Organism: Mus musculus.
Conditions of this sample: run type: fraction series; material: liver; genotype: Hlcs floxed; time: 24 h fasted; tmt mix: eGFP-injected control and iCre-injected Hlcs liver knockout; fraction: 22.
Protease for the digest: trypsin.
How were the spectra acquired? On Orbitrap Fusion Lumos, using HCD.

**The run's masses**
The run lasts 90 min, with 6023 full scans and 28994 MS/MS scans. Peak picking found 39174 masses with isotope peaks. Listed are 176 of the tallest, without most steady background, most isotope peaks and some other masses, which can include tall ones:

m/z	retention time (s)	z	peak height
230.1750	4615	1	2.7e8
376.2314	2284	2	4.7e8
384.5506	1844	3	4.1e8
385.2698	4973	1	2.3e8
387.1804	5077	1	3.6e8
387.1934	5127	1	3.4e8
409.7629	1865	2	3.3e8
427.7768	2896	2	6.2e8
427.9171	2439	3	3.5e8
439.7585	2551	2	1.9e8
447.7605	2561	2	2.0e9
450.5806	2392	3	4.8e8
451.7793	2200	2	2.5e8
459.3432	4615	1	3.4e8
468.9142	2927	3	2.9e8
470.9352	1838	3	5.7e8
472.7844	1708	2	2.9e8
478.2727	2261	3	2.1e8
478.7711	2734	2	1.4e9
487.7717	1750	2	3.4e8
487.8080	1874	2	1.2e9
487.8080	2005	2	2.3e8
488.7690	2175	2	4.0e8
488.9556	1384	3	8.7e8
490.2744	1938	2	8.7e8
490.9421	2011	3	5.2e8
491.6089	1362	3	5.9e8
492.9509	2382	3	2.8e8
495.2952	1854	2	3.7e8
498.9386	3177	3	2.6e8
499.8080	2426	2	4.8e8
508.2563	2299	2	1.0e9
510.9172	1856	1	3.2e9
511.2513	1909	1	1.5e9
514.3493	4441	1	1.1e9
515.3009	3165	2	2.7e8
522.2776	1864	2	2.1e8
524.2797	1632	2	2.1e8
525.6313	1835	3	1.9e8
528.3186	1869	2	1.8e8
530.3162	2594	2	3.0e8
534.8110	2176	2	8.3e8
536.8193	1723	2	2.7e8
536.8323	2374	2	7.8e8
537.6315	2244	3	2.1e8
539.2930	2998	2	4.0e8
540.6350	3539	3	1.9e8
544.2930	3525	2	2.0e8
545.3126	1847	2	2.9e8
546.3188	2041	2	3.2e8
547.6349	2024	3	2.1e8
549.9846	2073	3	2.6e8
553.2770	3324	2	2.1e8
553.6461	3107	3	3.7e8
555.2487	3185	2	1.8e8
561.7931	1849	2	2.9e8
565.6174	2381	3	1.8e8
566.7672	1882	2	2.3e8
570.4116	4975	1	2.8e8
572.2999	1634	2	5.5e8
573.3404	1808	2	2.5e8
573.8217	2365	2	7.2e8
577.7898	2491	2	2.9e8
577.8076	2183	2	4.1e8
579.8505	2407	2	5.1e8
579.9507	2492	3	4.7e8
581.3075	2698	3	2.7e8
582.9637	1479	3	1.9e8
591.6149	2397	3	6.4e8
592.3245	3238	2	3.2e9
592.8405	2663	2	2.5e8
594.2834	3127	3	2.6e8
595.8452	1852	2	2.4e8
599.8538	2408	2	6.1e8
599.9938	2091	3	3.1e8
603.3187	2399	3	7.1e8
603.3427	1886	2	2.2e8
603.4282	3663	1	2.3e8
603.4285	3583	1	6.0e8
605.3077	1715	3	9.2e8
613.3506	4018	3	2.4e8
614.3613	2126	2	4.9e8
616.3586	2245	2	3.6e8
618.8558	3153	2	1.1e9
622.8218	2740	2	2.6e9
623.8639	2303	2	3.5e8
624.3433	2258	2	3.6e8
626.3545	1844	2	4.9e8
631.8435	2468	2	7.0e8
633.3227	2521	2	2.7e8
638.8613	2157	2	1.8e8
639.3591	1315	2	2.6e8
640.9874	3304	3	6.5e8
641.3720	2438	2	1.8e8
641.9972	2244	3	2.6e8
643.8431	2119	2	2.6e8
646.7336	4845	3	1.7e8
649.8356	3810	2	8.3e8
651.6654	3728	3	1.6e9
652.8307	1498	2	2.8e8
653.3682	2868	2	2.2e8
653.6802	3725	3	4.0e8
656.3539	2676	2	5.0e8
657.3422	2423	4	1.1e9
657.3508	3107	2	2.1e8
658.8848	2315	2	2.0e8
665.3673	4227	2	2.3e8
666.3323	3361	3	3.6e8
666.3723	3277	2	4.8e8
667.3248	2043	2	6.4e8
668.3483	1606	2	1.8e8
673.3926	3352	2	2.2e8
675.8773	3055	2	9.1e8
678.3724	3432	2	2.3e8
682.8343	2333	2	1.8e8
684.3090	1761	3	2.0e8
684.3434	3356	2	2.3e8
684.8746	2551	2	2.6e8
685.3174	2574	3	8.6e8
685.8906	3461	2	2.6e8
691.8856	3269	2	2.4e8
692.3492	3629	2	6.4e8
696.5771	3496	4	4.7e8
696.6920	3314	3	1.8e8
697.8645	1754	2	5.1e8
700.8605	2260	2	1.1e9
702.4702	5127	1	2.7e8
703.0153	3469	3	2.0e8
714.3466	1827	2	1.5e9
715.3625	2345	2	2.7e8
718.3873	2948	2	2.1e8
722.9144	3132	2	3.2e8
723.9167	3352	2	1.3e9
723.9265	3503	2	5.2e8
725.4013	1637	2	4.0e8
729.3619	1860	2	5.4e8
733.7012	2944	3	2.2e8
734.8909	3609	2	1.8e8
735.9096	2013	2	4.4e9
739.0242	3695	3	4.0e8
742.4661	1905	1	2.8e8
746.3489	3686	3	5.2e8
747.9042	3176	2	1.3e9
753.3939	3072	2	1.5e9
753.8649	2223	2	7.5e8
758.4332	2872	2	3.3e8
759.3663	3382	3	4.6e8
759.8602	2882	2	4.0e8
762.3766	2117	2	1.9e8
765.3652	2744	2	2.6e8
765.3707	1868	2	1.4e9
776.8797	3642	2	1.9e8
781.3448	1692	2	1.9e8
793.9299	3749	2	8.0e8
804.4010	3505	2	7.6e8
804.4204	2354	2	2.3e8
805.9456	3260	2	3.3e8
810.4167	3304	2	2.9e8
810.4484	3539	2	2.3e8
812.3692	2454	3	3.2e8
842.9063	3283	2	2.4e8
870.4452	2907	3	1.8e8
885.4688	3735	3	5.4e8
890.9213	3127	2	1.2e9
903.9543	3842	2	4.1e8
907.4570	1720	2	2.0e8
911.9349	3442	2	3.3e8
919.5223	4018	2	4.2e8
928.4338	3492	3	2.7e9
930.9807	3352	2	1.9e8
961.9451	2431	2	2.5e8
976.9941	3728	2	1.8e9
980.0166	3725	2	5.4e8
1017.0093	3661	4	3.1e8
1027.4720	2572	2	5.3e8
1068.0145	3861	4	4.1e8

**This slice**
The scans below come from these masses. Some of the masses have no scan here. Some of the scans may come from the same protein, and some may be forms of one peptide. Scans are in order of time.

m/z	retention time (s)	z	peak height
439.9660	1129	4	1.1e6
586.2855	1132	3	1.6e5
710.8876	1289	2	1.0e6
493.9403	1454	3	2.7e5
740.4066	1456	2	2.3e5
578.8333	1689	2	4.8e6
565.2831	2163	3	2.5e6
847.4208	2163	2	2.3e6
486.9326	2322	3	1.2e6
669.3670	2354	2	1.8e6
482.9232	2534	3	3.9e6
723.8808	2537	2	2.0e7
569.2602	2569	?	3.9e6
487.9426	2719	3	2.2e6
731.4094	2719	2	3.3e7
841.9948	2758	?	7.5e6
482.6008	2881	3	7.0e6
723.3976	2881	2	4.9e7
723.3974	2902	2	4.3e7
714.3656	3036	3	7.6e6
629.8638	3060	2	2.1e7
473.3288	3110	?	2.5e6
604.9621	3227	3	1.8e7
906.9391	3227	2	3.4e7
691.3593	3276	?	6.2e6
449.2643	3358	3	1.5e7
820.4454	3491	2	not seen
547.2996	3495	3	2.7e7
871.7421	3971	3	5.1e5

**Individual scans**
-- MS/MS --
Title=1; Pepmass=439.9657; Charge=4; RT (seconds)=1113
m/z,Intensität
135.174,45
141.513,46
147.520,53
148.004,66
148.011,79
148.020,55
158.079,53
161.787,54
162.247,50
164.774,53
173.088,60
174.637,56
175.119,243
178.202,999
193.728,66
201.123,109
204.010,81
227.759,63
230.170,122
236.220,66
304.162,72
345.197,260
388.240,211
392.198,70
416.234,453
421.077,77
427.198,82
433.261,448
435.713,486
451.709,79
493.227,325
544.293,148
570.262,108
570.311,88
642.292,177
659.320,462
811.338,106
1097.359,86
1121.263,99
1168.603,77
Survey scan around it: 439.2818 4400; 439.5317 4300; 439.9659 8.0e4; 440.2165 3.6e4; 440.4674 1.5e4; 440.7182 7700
Interpreted peaks: 175.119: y1; 304.162: y2; 570.262: y4; 392.198: y6++; 435.713: y7++; 493.227: y8++; 345.197: b1; 416.234: b2; 544.293: b3; 659.320: b4; 427.198: y7-NH3++; 642.292: b4-NH3; 388.240: a2; 230.170: whole tag
Best candidate: [TMT6plex]-DAQDLDSGREHER, confident
Source protein: RUN and FYVE domain-containing protein 1 (Rufy1, Q8BIJ7)

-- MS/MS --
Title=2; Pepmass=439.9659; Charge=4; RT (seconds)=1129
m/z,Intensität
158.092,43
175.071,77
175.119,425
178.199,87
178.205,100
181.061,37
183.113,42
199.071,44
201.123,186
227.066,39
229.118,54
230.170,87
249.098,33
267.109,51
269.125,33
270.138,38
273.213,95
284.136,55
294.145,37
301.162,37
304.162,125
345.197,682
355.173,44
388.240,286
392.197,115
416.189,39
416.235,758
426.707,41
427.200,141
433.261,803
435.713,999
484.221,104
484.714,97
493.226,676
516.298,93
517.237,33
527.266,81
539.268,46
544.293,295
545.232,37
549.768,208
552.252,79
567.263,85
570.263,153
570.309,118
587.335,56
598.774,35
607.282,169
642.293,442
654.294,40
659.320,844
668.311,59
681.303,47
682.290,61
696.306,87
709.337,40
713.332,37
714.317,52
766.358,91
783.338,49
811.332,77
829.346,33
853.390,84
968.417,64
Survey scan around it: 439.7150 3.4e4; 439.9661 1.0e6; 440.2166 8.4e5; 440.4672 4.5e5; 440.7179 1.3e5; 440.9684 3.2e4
The same precursor as scan 1 and at about the same time. The peaks in common include scan 1's b3, b4, y1, y2, y4, y6++, y7++ and y8++.
Interpreted peaks: 175.119: y1; 304.162: y2; 570.263: y4; 392.197: y6++; 435.713: y7++; 493.226: y8++; 549.768: y9++; 607.282: y10++; 345.197: b1; 416.235: b2; 544.293: b3; 659.320: b4; 158.092: y1-NH3; 552.252: y4-H2O; 709.337: y5-NH3; 355.173: y5-NH3++; 766.358: y6-NH3; 853.390: y7-NH3; 426.707: y7-H2O++; 427.200: y7-NH3++; 968.417: y8-NH3; 484.221: y8-H2O++; 484.714: y8-NH3++; 598.774: y10-NH3++; 527.266: b3-NH3; 642.293: b4-NH3; 388.240: a2; 516.298: a3; 201.123: internal-DL-CO; 229.118: internal-DL; 249.098: internal-EH-H2O; 267.109: internal-EH; 301.162: internal-SGR; 416.189: internal-DSGR; 230.170: whole tag
Best candidate: [TMT6plex]-DAQDLDSGREHER, confident
Source protein: RUN and FYVE domain-containing protein 1 (Rufy1, Q8BIJ7)

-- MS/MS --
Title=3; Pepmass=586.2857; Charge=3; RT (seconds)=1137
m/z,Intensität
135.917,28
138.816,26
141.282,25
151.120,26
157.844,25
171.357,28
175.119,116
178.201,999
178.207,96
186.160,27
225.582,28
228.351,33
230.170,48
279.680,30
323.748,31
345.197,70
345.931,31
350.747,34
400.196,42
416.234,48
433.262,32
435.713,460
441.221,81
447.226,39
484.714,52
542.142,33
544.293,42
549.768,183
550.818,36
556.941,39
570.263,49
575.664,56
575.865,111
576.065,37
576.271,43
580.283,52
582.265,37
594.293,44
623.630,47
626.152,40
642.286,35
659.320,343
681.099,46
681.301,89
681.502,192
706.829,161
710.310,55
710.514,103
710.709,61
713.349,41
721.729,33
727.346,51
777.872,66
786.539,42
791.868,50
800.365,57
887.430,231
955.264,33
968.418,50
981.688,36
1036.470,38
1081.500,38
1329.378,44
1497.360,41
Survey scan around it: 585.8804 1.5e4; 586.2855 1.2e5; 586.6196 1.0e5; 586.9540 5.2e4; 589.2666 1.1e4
The same neutral mass as scan 2, in a different charge state and at about the same time. Shared peaks include that scan's b1, b2, b3, b4, y1, y4, y7++ and y9++.
Interpreted peaks: 175.119: y1; 441.221: y3; 570.263: y4; 435.713: y7++; 549.768: y9++; 706.829: y12++; 345.197: b1; 416.234: b2; 544.293: b3; 659.320: b4; 887.430: b6; 594.293: b9++; 727.346: b11++; 791.868: b12++; 968.418: y8-NH3; 484.714: y8-NH3++; 1081.500: y9-NH3; 580.283: prec-H2O+++; 230.170: whole tag
Best candidate: [TMT6plex]-DAQDLDSGREHER, confident
Source protein: RUN and FYVE domain-containing protein 1 (Rufy1, Q8BIJ7)

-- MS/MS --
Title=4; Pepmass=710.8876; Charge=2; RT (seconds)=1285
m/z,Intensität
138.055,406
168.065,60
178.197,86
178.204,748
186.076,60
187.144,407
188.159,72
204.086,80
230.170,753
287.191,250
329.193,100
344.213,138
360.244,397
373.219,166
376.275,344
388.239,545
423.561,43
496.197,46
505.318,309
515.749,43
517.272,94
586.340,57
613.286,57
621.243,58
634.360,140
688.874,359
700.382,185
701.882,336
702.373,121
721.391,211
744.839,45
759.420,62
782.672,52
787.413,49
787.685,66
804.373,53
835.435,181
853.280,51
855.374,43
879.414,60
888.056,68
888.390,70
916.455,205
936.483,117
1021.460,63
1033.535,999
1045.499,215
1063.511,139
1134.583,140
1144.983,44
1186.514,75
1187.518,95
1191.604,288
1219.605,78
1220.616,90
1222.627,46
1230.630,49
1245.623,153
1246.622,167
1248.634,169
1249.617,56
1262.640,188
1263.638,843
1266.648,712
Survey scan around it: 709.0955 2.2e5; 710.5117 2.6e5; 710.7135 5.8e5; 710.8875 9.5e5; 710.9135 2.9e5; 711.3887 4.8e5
Interpreted peaks: 376.275: y1; 505.318: y2; 634.360: y3; 721.391: y4; 835.435: y5; 936.483: y6; 1033.535: y7; 517.272: y7++; 1134.583: y8; 287.191: b1; 388.239: b2; 586.340: b4; 700.382: b5; 787.413: b6; 916.455: b7; 1045.499: b8; 360.244: a2; 759.420: a6; 701.882: prec-H2O++; 702.373: prec-NH3++; 230.170: whole tag
Best candidate: [TMT6plex]-GTPTNSEEK[TMT6plex], confident
Source protein: DNA-directed RNA polymerase, mitochondrial (Polrmt, Q8BKF1)

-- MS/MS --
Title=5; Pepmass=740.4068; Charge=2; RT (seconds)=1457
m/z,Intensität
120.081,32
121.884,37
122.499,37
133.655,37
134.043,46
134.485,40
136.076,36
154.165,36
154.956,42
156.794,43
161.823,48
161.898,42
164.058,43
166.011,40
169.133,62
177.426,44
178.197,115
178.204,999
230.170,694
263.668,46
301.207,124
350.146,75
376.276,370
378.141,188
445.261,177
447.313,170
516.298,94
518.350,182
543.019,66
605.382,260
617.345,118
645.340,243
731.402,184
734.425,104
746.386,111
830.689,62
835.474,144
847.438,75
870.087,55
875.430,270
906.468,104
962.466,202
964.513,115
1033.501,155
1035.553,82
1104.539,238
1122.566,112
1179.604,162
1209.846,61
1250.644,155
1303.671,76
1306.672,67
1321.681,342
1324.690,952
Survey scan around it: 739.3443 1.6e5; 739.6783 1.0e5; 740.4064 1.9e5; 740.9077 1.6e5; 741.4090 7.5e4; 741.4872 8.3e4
Interpreted peaks: 376.276: y1; 447.313: y2; 518.350: y3; 605.382: y4; 734.425: y5; 835.474: y6; 964.513: y7; 1035.553: y8; 1179.604: y10; 301.207: b1; 445.261: b3; 516.298: b4; 645.340: b5; 746.386: b6; 875.430: b7; 962.466: b8; 1033.501: b9; 1104.539: b10; 617.345: a5; 847.438: a7; 731.402: prec-H2O++; 230.170: whole tag
Best candidate: [TMT6plex]-AGSAETESAAK[TMT6plex], confident
Source protein: Neuromodulin (Gap43, P06837)

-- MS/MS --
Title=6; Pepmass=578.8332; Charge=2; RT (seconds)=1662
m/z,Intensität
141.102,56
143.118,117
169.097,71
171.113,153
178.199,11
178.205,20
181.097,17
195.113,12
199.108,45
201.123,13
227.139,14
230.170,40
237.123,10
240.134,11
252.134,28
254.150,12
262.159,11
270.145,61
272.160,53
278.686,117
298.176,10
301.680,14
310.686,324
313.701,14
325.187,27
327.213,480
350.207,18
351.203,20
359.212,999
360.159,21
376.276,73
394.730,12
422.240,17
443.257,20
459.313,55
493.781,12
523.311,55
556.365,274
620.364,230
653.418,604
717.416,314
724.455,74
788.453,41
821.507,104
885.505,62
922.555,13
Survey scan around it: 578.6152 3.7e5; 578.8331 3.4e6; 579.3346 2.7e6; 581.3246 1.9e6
Interpreted peaks: 376.276: y1; 523.311: y2; 620.364: y3; 717.416: y4; 359.212: y4++; 788.453: y5; 394.730: y5++; 885.505: y6; 443.257: y6++; 493.781: y7++; 171.113: b2; 272.160: b3; 459.313: y2-CH4SO; 556.365: y3-CH4SO; 653.418: y4-CH4SO; 327.213: y4-CH4SO++; 724.455: y5-CH4SO; 821.507: y6-CH4SO; 922.555: y7-CH4SO; 254.150: b3-H2O; 351.203: b4-H2O; 422.240: b5-H2O; 143.118: a2; 141.102: internal-PA-CO; 169.097: internal-PA; 181.097: internal-TP-H2O; 195.113: internal-PP; 199.108: internal-TP; 201.123: internal-VT; 252.134: internal-TPA-H2O; 270.145: internal-TPA; 298.176: internal-VTP; 230.170: whole tag
Best candidate: AVTPAPPM[Oxidation]K[TMT6plex], confident
Source protein: NADH dehydrogenase [ubiquinone] 1 alpha subcomplex subunit 7 (Ndufa7, Q9Z1P6)

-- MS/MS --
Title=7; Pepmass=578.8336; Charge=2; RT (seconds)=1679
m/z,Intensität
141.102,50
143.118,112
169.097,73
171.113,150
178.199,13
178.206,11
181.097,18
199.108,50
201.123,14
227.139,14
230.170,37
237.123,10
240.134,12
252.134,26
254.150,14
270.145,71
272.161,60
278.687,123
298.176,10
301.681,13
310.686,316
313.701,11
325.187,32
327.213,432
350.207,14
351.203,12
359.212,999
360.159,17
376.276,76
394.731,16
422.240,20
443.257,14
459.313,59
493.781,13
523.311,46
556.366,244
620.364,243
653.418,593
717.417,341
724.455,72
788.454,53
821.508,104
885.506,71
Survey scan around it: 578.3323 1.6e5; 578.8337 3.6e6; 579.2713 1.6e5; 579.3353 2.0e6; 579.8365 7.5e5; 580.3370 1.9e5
The same precursor as scan 6 and at about the same time. The peaks in common include scan 6's y3, y4, y4++, y5, y5++, y6, y6++ and y7++.
Interpreted peaks: 376.276: y1; 523.311: y2; 620.364: y3; 717.417: y4; 359.212: y4++; 788.454: y5; 394.731: y5++; 885.506: y6; 443.257: y6++; 493.781: y7++; 171.113: b2; 272.161: b3; 459.313: y2-CH4SO; 556.366: y3-CH4SO; 653.418: y4-CH4SO; 327.213: y4-CH4SO++; 724.455: y5-CH4SO; 821.508: y6-CH4SO; 254.150: b3-H2O; 351.203: b4-H2O; 422.240: b5-H2O; 143.118: a2; 141.102: internal-PA-CO; 169.097: internal-PA; 181.097: internal-TP-H2O; 199.108: internal-TP; 201.123: internal-VT; 252.134: internal-TPA-H2O; 270.145: internal-TPA; 298.176: internal-VTP; 230.170: whole tag
Best candidate: AVTPAPPM[Oxidation]K[TMT6plex], confident
Source protein: NADH dehydrogenase [ubiquinone] 1 alpha subcomplex subunit 7 (Ndufa7, Q9Z1P6)

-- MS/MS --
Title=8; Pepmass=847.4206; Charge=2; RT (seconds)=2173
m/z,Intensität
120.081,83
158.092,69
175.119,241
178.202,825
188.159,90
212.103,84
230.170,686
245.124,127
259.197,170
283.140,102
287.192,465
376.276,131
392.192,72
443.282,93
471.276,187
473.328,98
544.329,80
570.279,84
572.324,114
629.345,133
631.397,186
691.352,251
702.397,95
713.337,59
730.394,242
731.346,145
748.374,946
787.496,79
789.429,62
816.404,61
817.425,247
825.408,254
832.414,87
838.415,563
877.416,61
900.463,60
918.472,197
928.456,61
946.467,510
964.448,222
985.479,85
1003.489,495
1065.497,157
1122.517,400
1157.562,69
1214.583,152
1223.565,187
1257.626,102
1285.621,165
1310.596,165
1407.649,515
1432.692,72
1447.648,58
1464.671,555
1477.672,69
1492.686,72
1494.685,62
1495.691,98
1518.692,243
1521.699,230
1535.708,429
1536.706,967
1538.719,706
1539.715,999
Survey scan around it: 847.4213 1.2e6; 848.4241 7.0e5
Interpreted peaks: 175.119: y1; 691.352: y7; 748.374: y8; 877.416: y9; 964.448: y10; 1065.497: y11; 1122.517: y12; 1223.565: y13; 1310.596: y14; 1407.649: y15; 287.192: b1; 471.276: b3; 572.324: b4; 629.345: b5; 730.394: b6; 817.425: b7; 946.467: b8; 1003.489: b9; 1157.562: b11; 1214.583: b12; 1285.621: b13; 1432.692: b14; 158.092: y1-NH3; 245.124: y2-NH3; 392.192: y3-NH3; 731.346: y8-NH3; 928.456: b8-H2O; 985.479: b9-H2O; 259.197: a1; 443.282: a3; 544.329: a4; 702.397: a6; 789.429: a7; 918.472: a8; 1257.626: a13; 838.415: prec-H2O++; 212.103: internal-GPG; 283.140: internal-PGGA; 120.081: imm F; 230.170: whole tag
Best candidate: [TMT6plex]-GPSTGTSEGPGGAFSR, confident
Source protein: WASH complex subunit 1 (Washc1, Q8VDD8)

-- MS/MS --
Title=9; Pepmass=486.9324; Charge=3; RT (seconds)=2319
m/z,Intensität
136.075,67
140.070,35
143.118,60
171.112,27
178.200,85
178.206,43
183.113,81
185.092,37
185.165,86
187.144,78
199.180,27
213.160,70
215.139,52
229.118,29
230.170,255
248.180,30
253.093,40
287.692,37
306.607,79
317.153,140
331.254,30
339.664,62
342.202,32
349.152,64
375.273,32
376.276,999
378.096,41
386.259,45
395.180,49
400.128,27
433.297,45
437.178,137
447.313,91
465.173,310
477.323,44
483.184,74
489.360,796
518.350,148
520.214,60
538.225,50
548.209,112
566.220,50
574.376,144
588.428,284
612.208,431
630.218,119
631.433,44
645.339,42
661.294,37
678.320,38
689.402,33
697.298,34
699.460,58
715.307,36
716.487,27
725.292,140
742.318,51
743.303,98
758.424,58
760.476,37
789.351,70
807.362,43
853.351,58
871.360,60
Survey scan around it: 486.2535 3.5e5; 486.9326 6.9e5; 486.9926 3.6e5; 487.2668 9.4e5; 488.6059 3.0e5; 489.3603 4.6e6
Interpreted peaks: 376.276: y1; 489.360: y2; 588.428: y3; 716.487: y4; 483.184: b4; 630.218: b5; 743.303: b6; 871.360: b7; 699.460: y4-NH3; 465.173: b4-H2O; 566.220: b5-CH4SO; 612.208: b5-H2O; 306.607: b5-H2O++; 725.292: b6-H2O; 807.362: b7-CH4SO; 853.351: b7-H2O; 715.307: a6; 185.165: internal-VL-CO; 213.160: internal-VL; 253.093: internal-DH; 400.128: internal-DHM[Oxidation]; 230.170: whole tag
Best candidate: ETDHM[Oxidation]LQVLK[TMT6plex], confident
Source protein: Utrophin (Utrn, E9Q6R7)

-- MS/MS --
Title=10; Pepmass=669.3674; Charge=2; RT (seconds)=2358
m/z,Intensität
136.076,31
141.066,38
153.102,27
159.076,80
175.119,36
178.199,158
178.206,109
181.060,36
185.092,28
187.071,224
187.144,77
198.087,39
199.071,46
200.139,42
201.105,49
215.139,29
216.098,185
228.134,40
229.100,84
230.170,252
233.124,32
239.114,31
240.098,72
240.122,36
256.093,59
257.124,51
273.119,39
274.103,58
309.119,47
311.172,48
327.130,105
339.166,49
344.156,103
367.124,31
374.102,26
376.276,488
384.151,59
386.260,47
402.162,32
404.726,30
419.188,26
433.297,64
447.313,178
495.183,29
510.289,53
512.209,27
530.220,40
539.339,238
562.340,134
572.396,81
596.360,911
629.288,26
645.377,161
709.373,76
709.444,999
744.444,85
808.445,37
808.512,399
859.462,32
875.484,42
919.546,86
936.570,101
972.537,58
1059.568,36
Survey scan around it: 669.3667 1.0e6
Interpreted peaks: 376.276: y1; 539.339: y2; 596.360: y3; 709.444: y4; 808.512: y5; 936.570: y6; 187.071: b2; 274.103: b3; 402.162: b4; 530.220: b5; 629.288: b6; 919.546: y6-NH3; 256.093: b3-H2O; 384.151: b4-H2O; 512.209: b5-H2O; 159.076: a2; 198.087: internal-SQ-H2O; 200.139: internal-QV-CO; 216.098: internal-SQ; 228.134: internal-QV; 257.124: internal-QQ; 344.156: internal-SQQ; 136.076: imm Y; 230.170: whole tag
Best candidate: GESQQVLGYK[TMT6plex], confident
Source protein: Utrophin (Utrn, E9Q6R7)

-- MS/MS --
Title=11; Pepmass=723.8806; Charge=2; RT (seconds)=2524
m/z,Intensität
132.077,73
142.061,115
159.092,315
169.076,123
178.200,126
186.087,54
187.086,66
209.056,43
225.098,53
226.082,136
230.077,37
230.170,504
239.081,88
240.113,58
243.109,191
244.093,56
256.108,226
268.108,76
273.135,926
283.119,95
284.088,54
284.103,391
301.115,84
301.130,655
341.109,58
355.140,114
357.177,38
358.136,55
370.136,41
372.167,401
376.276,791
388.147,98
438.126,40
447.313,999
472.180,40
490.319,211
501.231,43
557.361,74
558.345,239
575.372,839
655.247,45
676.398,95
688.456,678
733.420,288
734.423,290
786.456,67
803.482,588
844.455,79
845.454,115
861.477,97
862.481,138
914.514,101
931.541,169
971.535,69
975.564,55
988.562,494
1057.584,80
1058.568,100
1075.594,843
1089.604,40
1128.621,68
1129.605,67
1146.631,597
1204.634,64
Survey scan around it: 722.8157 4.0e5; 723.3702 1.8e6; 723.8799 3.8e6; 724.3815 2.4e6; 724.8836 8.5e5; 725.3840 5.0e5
Interpreted peaks: 376.276: y1; 447.313: y2; 575.372: y3; 688.456: y4; 803.482: y5; 931.541: y6; 988.562: y7; 1075.594: y8; 1146.631: y9; 301.130: b2; 372.167: b3; 557.361: y3-H2O; 558.345: y3-NH3; 786.456: y5-NH3; 914.514: y6-NH3; 971.535: y7-NH3; 1057.584: y8-H2O; 1058.568: y8-NH3; 1128.621: y9-H2O; 1129.605: y9-NH3; 283.119: b2-H2O; 284.103: b2-NH3; 355.140: b3-NH3; 273.135: a2; 186.087: internal-GQ; 244.093: internal-QD; 301.115: internal-GQD; 357.177: internal-QDL; 388.147: internal-SGQD; 159.092: imm W; 230.170: whole tag
Best candidate: NWASGQDLQAK[TMT6plex], confident
Source protein: NADH dehydrogenase [ubiquinone] 1 alpha subcomplex subunit 7 (Ndufa7, Q9Z1P6)

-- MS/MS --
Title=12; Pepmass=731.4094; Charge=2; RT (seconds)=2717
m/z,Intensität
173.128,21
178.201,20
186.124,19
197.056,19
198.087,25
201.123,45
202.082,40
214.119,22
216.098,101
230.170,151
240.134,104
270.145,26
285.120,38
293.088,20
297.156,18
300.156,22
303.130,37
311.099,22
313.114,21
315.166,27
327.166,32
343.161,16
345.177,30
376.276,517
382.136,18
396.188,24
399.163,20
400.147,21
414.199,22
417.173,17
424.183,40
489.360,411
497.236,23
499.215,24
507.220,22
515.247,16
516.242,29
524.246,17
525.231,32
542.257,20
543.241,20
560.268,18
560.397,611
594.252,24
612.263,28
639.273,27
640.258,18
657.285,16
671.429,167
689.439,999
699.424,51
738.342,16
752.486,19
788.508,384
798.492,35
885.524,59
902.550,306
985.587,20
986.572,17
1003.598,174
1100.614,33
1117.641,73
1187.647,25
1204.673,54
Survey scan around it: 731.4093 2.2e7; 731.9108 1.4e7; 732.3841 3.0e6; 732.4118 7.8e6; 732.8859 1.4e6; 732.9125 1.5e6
Interpreted peaks: 376.276: y1; 489.360: y2; 560.397: y3; 689.439: y4; 788.508: y5; 902.550: y6; 1003.598: y7; 1117.641: y8; 1204.673: y9; 345.177: b4; 560.268: b6; 671.429: y4-H2O; 885.524: y6-NH3; 985.587: y7-H2O; 986.572: y7-NH3; 1100.614: y8-NH3; 1187.647: y9-NH3; 240.134: b3-H2O; 327.166: b4-H2O; 542.257: b6-H2O; 543.241: b6-NH3; 657.285: b7-NH3; 173.128: internal-SL-CO; 186.124: internal-NV-CO; 198.087: internal-NT-H2O; 201.123: internal-SL; 202.082: internal-SN; 214.119: internal-NV; 216.098: internal-NT; 285.120: internal-SNT-H2O; 297.156: internal-LSN-H2O; 300.156: internal-VEA; 303.130: internal-SNT; 315.166: internal-LSN; 343.161: internal-NVE; 414.199: internal-NVEA; 417.173: internal-SNTN; 230.170: whole tag
Best candidate: GSLSNTNVEALK[TMT6plex], confident
Source protein: Acetyl-coenzyme A thioesterase (Acot12, Q9DBK0)

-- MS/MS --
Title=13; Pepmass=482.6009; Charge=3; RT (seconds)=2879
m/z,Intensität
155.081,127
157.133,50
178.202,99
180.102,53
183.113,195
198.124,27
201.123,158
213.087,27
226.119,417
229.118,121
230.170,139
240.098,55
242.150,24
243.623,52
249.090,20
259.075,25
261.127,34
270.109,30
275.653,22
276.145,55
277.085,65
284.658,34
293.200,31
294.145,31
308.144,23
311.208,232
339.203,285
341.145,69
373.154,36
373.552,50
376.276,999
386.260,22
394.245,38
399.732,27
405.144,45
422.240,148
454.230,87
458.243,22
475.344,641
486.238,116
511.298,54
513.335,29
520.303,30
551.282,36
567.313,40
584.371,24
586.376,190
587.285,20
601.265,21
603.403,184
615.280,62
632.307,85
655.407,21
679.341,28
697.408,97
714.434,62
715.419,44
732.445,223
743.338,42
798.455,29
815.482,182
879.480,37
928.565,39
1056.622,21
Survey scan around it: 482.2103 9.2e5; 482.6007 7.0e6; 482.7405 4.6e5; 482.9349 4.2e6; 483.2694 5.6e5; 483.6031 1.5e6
Interpreted peaks: 376.276: y1; 475.344: y2; 603.403: y3; 732.445: y4; 879.480: y5; 229.118: b2; 454.230: b5; 567.313: b6; 586.376: y3-NH3; 714.434: y4-H2O; 715.419: y4-NH3; 815.482: y5-CH4SO; 928.565: y6-CH4SO; 1056.622: y8-CH4SO; 201.123: a2; 155.081: internal-PG; 213.087: internal-DP; 226.119: internal-PGA; 242.150: internal-GAI; 249.090: internal-M[Oxidation]E-CO; 259.075: internal-M[Oxidation]E-H2O; 261.127: internal-IM[Oxidation]; 270.109: internal-DPG; 277.085: internal-M[Oxidation]E; 339.203: internal-PGAI; 341.145: internal-DPGA; 405.144: internal-M[Oxidation]EQ; 486.238: internal-PGAIM[Oxidation]; 615.280: internal-PGAIM[Oxidation]E; 230.170: whole tag
Best candidate: LDPGAIM[Oxidation]EQVK[TMT6plex], confident
Source protein: Mitochondrial import inner membrane translocase subunit Tim13 (Timm13, P62075)

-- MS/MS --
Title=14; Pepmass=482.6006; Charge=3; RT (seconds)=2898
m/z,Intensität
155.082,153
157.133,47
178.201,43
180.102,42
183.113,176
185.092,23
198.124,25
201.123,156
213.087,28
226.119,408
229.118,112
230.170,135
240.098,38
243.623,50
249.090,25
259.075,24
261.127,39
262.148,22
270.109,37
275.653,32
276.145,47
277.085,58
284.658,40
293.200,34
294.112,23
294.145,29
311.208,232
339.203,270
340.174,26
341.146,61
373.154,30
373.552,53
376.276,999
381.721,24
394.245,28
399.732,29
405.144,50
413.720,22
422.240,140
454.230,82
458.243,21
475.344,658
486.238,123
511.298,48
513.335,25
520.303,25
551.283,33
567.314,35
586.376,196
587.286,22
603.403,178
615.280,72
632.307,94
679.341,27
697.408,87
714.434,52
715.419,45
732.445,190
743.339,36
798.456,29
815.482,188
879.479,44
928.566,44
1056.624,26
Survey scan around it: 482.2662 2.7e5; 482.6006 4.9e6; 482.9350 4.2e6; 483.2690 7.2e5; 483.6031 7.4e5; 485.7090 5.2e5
Same precursor as scan 13 and at about the same time. The peaks in common include that scan's b2, b5, b6, y1, y2, y3, y4 and y5.
Interpreted peaks: 376.276: y1; 475.344: y2; 603.403: y3; 732.445: y4; 879.479: y5; 229.118: b2; 454.230: b5; 567.314: b6; 586.376: y3-NH3; 714.434: y4-H2O; 715.419: y4-NH3; 815.482: y5-CH4SO; 928.566: y6-CH4SO; 1056.624: y8-CH4SO; 201.123: a2; 155.082: internal-PG; 185.092: internal-DP-CO; 213.087: internal-DP; 226.119: internal-PGA; 249.090: internal-M[Oxidation]E-CO; 259.075: internal-M[Oxidation]E-H2O; 261.127: internal-IM[Oxidation]; 270.109: internal-DPG; 277.085: internal-M[Oxidation]E; 339.203: internal-PGAI; 341.146: internal-DPGA; 405.144: internal-M[Oxidation]EQ; 486.238: internal-PGAIM[Oxidation]; 615.280: internal-PGAIM[Oxidation]E; 230.170: whole tag
Best candidate: LDPGAIM[Oxidation]EQVK[TMT6plex], confident
Source protein: Mitochondrial import inner membrane translocase subunit Tim13 (Timm13, P62075)

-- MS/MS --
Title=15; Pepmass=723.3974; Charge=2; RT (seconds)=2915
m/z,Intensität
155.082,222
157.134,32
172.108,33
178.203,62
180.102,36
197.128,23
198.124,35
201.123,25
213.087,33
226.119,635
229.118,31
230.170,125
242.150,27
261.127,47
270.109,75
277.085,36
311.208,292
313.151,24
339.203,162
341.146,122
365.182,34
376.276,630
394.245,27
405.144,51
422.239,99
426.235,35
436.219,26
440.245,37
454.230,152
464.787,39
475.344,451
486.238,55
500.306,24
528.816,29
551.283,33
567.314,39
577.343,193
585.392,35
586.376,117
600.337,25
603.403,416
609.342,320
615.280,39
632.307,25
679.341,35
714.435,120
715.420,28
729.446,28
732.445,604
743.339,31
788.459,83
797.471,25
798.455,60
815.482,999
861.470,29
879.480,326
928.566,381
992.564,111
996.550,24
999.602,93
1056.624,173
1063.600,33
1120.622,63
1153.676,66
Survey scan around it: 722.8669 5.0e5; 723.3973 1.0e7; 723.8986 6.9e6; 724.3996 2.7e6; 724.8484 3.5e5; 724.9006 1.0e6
Same neutral mass as scan 14, in a different charge state and at about the same time. The peaks in common include scan 14's b2, b5, b6, y1, y2, y3, y4 and y5.
Interpreted peaks: 376.276: y1; 475.344: y2; 603.403: y3; 732.445: y4; 879.480: y5; 440.245: y5++; 992.564: y6; 1063.600: y7; 1120.622: y8; 609.342: y9++; 229.118: b2; 454.230: b5; 567.314: b6; 585.392: y3-H2O; 586.376: y3-NH3; 714.435: y4-H2O; 715.420: y4-NH3; 815.482: y5-CH4SO; 861.470: y5-H2O; 928.566: y6-CH4SO; 999.602: y7-CH4SO; 1056.624: y8-CH4SO; 1153.676: y9-CH4SO; 577.343: y9-CH4SO++; 600.337: y9-H2O++; 365.182: b4-H2O; 436.219: b5-H2O; 201.123: a2; 426.235: a5; 155.082: internal-PG; 213.087: internal-DP; 226.119: internal-PGA; 242.150: internal-GAI; 261.127: internal-IM[Oxidation]; 270.109: internal-DPG; 277.085: internal-M[Oxidation]E; 339.203: internal-PGAI; 341.146: internal-DPGA; 405.144: internal-M[Oxidation]EQ; 486.238: internal-PGAIM[Oxidation]; 615.280: internal-PGAIM[Oxidation]E; 230.170: whole tag
Best candidate: LDPGAIM[Oxidation]EQVK[TMT6plex], confident
Source protein: Mitochondrial import inner membrane translocase subunit Tim13 (Timm13, P62075)

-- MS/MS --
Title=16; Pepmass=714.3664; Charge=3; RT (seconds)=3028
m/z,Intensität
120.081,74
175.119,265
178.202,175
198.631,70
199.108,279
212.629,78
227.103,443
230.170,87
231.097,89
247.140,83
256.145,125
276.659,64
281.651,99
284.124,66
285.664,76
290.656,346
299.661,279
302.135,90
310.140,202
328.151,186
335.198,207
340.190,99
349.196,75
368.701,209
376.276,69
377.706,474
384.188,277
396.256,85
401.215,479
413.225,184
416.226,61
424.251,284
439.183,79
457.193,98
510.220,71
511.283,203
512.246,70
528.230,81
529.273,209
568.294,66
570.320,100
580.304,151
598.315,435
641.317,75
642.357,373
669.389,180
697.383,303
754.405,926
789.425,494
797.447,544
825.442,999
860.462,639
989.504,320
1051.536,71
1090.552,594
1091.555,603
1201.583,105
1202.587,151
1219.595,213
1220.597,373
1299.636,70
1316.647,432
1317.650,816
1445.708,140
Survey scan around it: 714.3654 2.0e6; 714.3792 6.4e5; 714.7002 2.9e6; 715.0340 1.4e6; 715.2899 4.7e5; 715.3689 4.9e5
Interpreted peaks: 175.119: y1; 401.215: y3; 529.273: y4; 642.357: y5; 789.425: y6; 860.462: y7; 989.504: y8; 1090.552: y9; 1219.595: y10; 1316.647: y11; 424.251: b2; 212.629: b2++; 511.283: b3; 256.145: b3++; 598.315: b4; 299.661: b4++; 697.383: b5; 349.196: b5++; 754.405: b6; 377.706: b6++; 825.442: b7; 413.225: b7++; 1051.536: b9; 641.317: b11++; 384.188: y3-NH3; 512.246: y4-NH3; 1201.583: y10-H2O; 247.140: b3-H2O++; 580.304: b4-H2O; 290.656: b4-H2O++; 340.190: b5-H2O++; 368.701: b6-H2O++; 396.256: a2; 570.320: a4; 669.389: a5; 797.447: a7; 199.108: internal-PE-CO; 227.103: internal-PE; 231.097: internal-ET; 284.124: internal-TEA-H2O; 302.135: internal-TEA; 310.140: internal-PET-H2O; 328.151: internal-PET; 457.193: internal-PETE; 528.230: internal-PETEA; 120.081: imm F; 230.170: whole tag; 1091.555: y9 iso1; 1202.587: y10-H2O iso1
Best candidate: [TMT6plex]-GHSSVGAPETEAFLQPER, confident
Source protein: ATP-binding cassette sub-family C member 6 (Abcc6, Q9R1S7)

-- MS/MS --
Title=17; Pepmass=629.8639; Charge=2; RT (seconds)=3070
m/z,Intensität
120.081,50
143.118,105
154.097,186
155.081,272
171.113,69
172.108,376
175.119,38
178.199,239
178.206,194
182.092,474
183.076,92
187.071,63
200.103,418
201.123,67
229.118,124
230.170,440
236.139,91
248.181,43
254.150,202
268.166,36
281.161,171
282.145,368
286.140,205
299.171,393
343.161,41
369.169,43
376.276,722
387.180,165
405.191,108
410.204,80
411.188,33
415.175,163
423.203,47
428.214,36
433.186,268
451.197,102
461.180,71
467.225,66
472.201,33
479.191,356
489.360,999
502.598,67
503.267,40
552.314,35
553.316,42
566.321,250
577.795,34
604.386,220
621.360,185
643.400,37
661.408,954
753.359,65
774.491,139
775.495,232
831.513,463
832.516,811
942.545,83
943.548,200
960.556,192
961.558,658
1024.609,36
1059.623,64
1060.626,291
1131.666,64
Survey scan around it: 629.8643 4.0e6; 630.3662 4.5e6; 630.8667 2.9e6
Interpreted peaks: 376.276: y1; 489.360: y2; 604.386: y3; 661.408: y4; 774.491: y5; 831.513: y6; 960.556: y7; 1059.623: y8; 200.103: b2; 299.171: b3; 428.214: b4; 643.400: y4-H2O; 942.545: y7-H2O; 182.092: b2-H2O; 183.076: b2-NH3; 281.161: b3-H2O; 282.145: b3-NH3; 410.204: b4-H2O; 411.188: b4-NH3; 467.225: b5-H2O; 172.108: a2; 143.118: internal-AV-CO; 171.113: internal-AV; 187.071: internal-EG; 201.123: internal-VE-CO; 229.118: internal-VE; 286.140: internal-VEG; 343.161: internal-GLGD; 230.170: whole tag
Best candidate: QAVEGLGDLK[TMT6plex], confident
Source protein: Histidine--tRNA ligase, cytoplasmic (Hars1, Q61035)

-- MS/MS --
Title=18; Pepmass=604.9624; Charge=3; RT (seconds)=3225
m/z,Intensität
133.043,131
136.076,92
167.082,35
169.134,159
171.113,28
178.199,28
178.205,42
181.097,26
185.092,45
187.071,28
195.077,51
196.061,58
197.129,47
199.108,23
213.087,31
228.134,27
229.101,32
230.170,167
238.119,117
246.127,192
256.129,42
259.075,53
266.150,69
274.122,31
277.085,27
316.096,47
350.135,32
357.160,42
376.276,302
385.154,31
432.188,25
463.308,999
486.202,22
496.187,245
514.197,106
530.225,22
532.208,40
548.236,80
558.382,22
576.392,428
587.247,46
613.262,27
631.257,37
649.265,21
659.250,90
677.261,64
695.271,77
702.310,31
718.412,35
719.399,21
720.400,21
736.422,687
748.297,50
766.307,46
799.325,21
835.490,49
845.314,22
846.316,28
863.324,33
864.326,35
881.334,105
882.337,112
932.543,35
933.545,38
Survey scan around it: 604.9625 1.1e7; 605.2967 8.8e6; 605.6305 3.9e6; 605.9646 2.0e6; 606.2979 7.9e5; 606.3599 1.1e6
Interpreted peaks: 376.276: y1; 463.308: y2; 576.392: y3; 736.422: y4; 835.490: y5; 932.543: y6; 277.085: b2; 532.208: b5; 695.271: b6; 766.307: b7; 881.334: b8; 558.382: y3-H2O; 718.412: y4-H2O; 719.399: y4-NH3; 213.087: b2-CH4SO; 259.075: b2-H2O; 316.096: b3-H2O; 514.197: b5-H2O; 677.261: b6-H2O; 702.310: b7-CH4SO; 748.297: b7-H2O; 863.324: b8-H2O; 169.134: internal-PV-CO; 171.113: internal-PT-CO; 181.097: internal-PT-H2O; 187.071: internal-AD; 197.129: internal-PV; 199.108: internal-PT; 238.119: internal-GPT-H2O; 246.127: internal-C[Carbamidomethyl]L-CO; 256.129: internal-GPT; 274.122: internal-C[Carbamidomethyl]L; 350.135: internal-YAD; 357.160: internal-PVC[Carbamidomethyl]; 548.236: internal-PTYAD; 133.043: imm C(cam); 136.076: imm Y; 230.170: whole tag; 864.326: b8-H2O iso1; 882.337: b8 iso1; 933.545: y6 iso1
Best candidate: EM[Oxidation]GPTYADPVC[Carbamidomethyl]LSK[TMT6plex], confident
Source protein: Ceruloplasmin (Cp, Q61147)

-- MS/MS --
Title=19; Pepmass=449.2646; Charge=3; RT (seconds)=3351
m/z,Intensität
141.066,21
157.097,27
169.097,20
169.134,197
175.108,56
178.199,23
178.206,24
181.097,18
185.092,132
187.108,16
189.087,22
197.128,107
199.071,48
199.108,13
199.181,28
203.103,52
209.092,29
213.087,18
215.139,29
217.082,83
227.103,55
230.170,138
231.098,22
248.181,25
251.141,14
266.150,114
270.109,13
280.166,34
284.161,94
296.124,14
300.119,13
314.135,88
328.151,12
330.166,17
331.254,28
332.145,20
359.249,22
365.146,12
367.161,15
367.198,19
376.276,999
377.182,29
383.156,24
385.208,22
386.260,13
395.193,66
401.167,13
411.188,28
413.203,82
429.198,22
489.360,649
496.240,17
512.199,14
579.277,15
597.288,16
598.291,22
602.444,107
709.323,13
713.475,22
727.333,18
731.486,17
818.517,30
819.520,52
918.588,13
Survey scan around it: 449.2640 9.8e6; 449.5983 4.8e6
Interpreted peaks: 376.276: y1; 489.360: y2; 602.444: y3; 731.486: y4; 818.517: y5; 203.103: b2; 332.145: b3; 429.198: b4; 359.249: y1-NH3; 713.475: y4-H2O; 185.092: b2-H2O; 314.135: b3-H2O; 411.188: b4-H2O; 597.288: b6-H2O; 175.108: a2; 169.097: internal-VS-H2O; 169.134: internal-PV-CO; 187.108: internal-VS; 189.087: internal-SE-CO; 197.128: internal-PV; 199.071: internal-SE-H2O; 199.108: internal-EP-CO; 209.092: internal-EP-H2O; 213.087: internal-TE-H2O; 217.082: internal-SE; 227.103: internal-EP; 231.098: internal-TE; 266.150: internal-PVS-H2O; 284.161: internal-PVS; 328.151: internal-TEP; 330.166: internal-SEL; 413.203: internal-EPVS; 230.170: whole tag
Best candidate: TTEPVSELLK[TMT6plex], confident
Source protein: Cathepsin D (Ctsd, P18242)

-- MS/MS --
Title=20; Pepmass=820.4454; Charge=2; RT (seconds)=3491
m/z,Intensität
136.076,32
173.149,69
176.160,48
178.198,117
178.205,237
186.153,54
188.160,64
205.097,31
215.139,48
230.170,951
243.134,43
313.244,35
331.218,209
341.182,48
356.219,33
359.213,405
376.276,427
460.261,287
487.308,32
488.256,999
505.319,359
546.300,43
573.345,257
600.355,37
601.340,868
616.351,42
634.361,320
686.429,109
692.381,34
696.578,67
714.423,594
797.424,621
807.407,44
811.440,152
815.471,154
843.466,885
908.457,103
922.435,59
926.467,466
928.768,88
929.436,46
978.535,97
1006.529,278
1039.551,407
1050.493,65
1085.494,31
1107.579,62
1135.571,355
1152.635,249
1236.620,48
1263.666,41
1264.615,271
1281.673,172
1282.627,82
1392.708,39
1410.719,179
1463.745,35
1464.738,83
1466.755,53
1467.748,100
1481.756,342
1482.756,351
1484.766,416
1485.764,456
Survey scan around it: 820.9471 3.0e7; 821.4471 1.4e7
Interpreted peaks: 376.276: y1; 505.319: y2; 634.361: y3; 797.424: y4; 926.467: y5; 1039.551: y6; 1152.635: y7; 1281.673: y8; 359.213: b1; 488.256: b2; 601.340: b3; 714.423: b4; 843.466: b5; 1006.529: b6; 1135.571: b7; 1264.615: b8; 487.308: y2-H2O; 616.351: y3-H2O; 908.457: y5-H2O; 1263.666: y8-H2O; 331.218: a1; 460.261: a2; 573.345: a3; 686.429: a4; 815.471: a5; 978.535: a6; 1107.579: a7; 1236.620: a8; 811.440: prec-H2O++; 215.139: internal-EL-CO; 243.134: internal-EL; 356.219: internal-ELL; 136.076: imm Y; 230.170: whole tag
Best candidate: [TMT6plex]-EELLEYEEK[TMT6plex], confident
Source protein: Ubiquitin carboxyl-terminal hydrolase 5 (Usp5, P56399)

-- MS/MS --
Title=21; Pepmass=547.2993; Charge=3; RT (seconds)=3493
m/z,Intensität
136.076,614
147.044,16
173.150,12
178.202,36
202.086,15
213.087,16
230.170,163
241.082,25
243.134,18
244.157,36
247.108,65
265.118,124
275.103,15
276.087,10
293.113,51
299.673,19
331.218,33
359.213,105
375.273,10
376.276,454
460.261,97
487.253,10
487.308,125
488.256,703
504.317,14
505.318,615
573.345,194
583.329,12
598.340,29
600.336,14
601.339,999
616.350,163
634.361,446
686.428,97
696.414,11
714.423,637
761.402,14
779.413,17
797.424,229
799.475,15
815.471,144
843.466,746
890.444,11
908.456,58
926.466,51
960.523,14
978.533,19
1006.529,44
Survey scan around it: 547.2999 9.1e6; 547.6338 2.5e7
Same neutral mass as scan 20, at another charge and at about the same time. Recurring here: scan 20's b4, b5, b6, y1, y2, y3, y4 and y5.
Interpreted peaks: 376.276: y1; 505.318: y2; 634.361: y3; 797.424: y4; 926.466: y5; 359.213: b1; 488.256: b2; 601.339: b3; 714.423: b4; 843.466: b5; 1006.529: b6; 487.308: y2-H2O; 244.157: y2-H2O++; 616.350: y3-H2O; 779.413: y4-H2O; 908.456: y5-H2O; 583.329: b3-H2O; 696.414: b4-H2O; 331.218: a1; 460.261: a2; 573.345: a3; 686.428: a4; 815.471: a5; 978.533: a6; 243.134: internal-EL; 265.118: internal-EY-CO; 275.103: internal-EY-H2O; 293.113: internal-EY; 136.076: imm Y; 230.170: whole tag
Best candidate: [TMT6plex]-EELLEYEEK[TMT6plex], confident
Source protein: Ubiquitin carboxyl-terminal hydrolase 5 (Usp5, P56399)

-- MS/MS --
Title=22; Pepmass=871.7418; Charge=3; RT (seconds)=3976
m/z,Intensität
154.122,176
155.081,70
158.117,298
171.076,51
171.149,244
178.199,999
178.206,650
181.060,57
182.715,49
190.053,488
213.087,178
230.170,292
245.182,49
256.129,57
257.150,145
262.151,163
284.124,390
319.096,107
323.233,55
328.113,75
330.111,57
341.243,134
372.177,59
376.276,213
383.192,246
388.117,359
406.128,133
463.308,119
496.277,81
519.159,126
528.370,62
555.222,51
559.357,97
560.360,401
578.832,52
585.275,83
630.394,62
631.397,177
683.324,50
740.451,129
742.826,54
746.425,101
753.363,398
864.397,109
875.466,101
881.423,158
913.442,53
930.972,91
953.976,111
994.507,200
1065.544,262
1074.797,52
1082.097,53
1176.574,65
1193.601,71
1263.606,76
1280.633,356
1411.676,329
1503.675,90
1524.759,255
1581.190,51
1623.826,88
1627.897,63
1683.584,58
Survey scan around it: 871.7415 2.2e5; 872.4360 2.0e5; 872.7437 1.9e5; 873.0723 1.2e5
Interpreted peaks: 262.151: y2; 585.275: y5; 753.363: y7; 881.423: y8; 994.507: y9; 1065.544: y10; 1193.601: y11; 1280.633: y12; 1411.676: y13; 1524.759: y14; 1623.826: y15; 953.976: y18++; 190.053: b1; 319.096: b2; 406.128: b3; 864.397: y8-NH3; 1176.574: y11-NH3; 1263.606: y12-NH3; 388.117: b3-H2O; 519.159: b4-H2O; 284.124: internal-PGE; 383.192: internal-PGEV; 496.277: internal-PGEVL
Best candidate: [Acetyl]-M[Oxidation]ESMVAPGEVLMSQAIQPAHADSR, confident
Source protein: Acetyl-coenzyme A thioesterase (Acot12, Q9DBK0)

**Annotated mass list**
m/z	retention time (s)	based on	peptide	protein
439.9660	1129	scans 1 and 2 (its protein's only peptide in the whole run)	[TMT6plex]-DAQDLDSGREHER	Rufy1 (rests on one peptide)
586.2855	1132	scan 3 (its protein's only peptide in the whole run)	[TMT6plex]-DAQDLDSGREHER	Rufy1 (rests on one peptide)
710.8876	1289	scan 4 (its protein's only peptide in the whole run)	[TMT6plex]-GTPTNSEEK[TMT6plex]	Polrmt (rests on one peptide)
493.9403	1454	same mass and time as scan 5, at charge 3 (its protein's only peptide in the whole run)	[TMT6plex]-AGSAETESAAK[TMT6plex]	Gap43 (rests on one peptide)
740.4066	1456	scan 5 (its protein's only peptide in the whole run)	[TMT6plex]-AGSAETESAAK[TMT6plex]	Gap43 (rests on one peptide)
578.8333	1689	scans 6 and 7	AVTPAPPM[Oxidation]K[TMT6plex]	Ndufa7
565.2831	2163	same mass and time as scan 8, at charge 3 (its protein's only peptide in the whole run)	[TMT6plex]-GPSTGTSEGPGGAFSR	Washc1 (rests on one peptide)
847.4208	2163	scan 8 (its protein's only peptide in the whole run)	[TMT6plex]-GPSTGTSEGPGGAFSR	Washc1 (rests on one peptide)
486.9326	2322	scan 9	ETDHM[Oxidation]LQVLK[TMT6plex]	Utrn
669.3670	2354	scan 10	GESQQVLGYK[TMT6plex]	Utrn
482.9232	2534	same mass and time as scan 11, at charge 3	NWASGQDLQAK[TMT6plex]	Ndufa7
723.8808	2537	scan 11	NWASGQDLQAK[TMT6plex]	Ndufa7
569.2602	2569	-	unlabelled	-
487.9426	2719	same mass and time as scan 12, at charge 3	GSLSNTNVEALK[TMT6plex]	Acot12
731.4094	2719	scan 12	GSLSNTNVEALK[TMT6plex]	Acot12
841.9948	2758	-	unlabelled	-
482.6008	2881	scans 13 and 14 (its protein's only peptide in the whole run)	LDPGAIM[Oxidation]EQVK[TMT6plex]	Timm13 (rests on one peptide)
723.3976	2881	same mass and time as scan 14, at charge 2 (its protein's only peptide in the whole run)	LDPGAIM[Oxidation]EQVK[TMT6plex]	Timm13 (rests on one peptide)
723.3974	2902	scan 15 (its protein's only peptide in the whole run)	LDPGAIM[Oxidation]EQVK[TMT6plex]	Timm13 (rests on one peptide)
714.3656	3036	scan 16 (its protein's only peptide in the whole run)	[TMT6plex]-GHSSVGAPETEAFLQPER	Abcc6 (rests on one peptide)
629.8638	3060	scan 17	QAVEGLGDLK[TMT6plex]	Hars1
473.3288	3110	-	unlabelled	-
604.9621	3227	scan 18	EM[Oxidation]GPTYADPVC[Carbamidomethyl]LSK[TMT6plex]	Cp
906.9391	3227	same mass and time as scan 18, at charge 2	EM[Oxidation]GPTYADPVC[Carbamidomethyl]LSK[TMT6plex]	Cp
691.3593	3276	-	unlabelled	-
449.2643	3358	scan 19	TTEPVSELLK[TMT6plex]	Ctsd
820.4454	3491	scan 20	[TMT6plex]-EELLEYEEK[TMT6plex]	Usp5
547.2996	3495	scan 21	[TMT6plex]-EELLEYEEK[TMT6plex]	Usp5
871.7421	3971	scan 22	[Acetyl]-M[Oxidation]ESMVAPGEVLMSQAIQPAHADSR	Acot12

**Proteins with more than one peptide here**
- Scans 6, 7 and 11: 2 peptides of NADH dehydrogenase [ubiquinone] 1 alpha subcomplex subunit 7 (Ndufa7, Q9Z1P6). These scans cover residues 13-23 and 94-102 of its 113 residues.
- Scans 9 and 10: 2 peptides of Utrophin (Utrn, E9Q6R7). These scans cover residues 1341-1350 and 2081-2090 of its 3430 residues.
- Scans 12 and 22: 2 peptides of Acetyl-coenzyme A thioesterase (Acot12, Q9DBK0). These scans cover residues 1-24 and 350-361 of its 556 residues.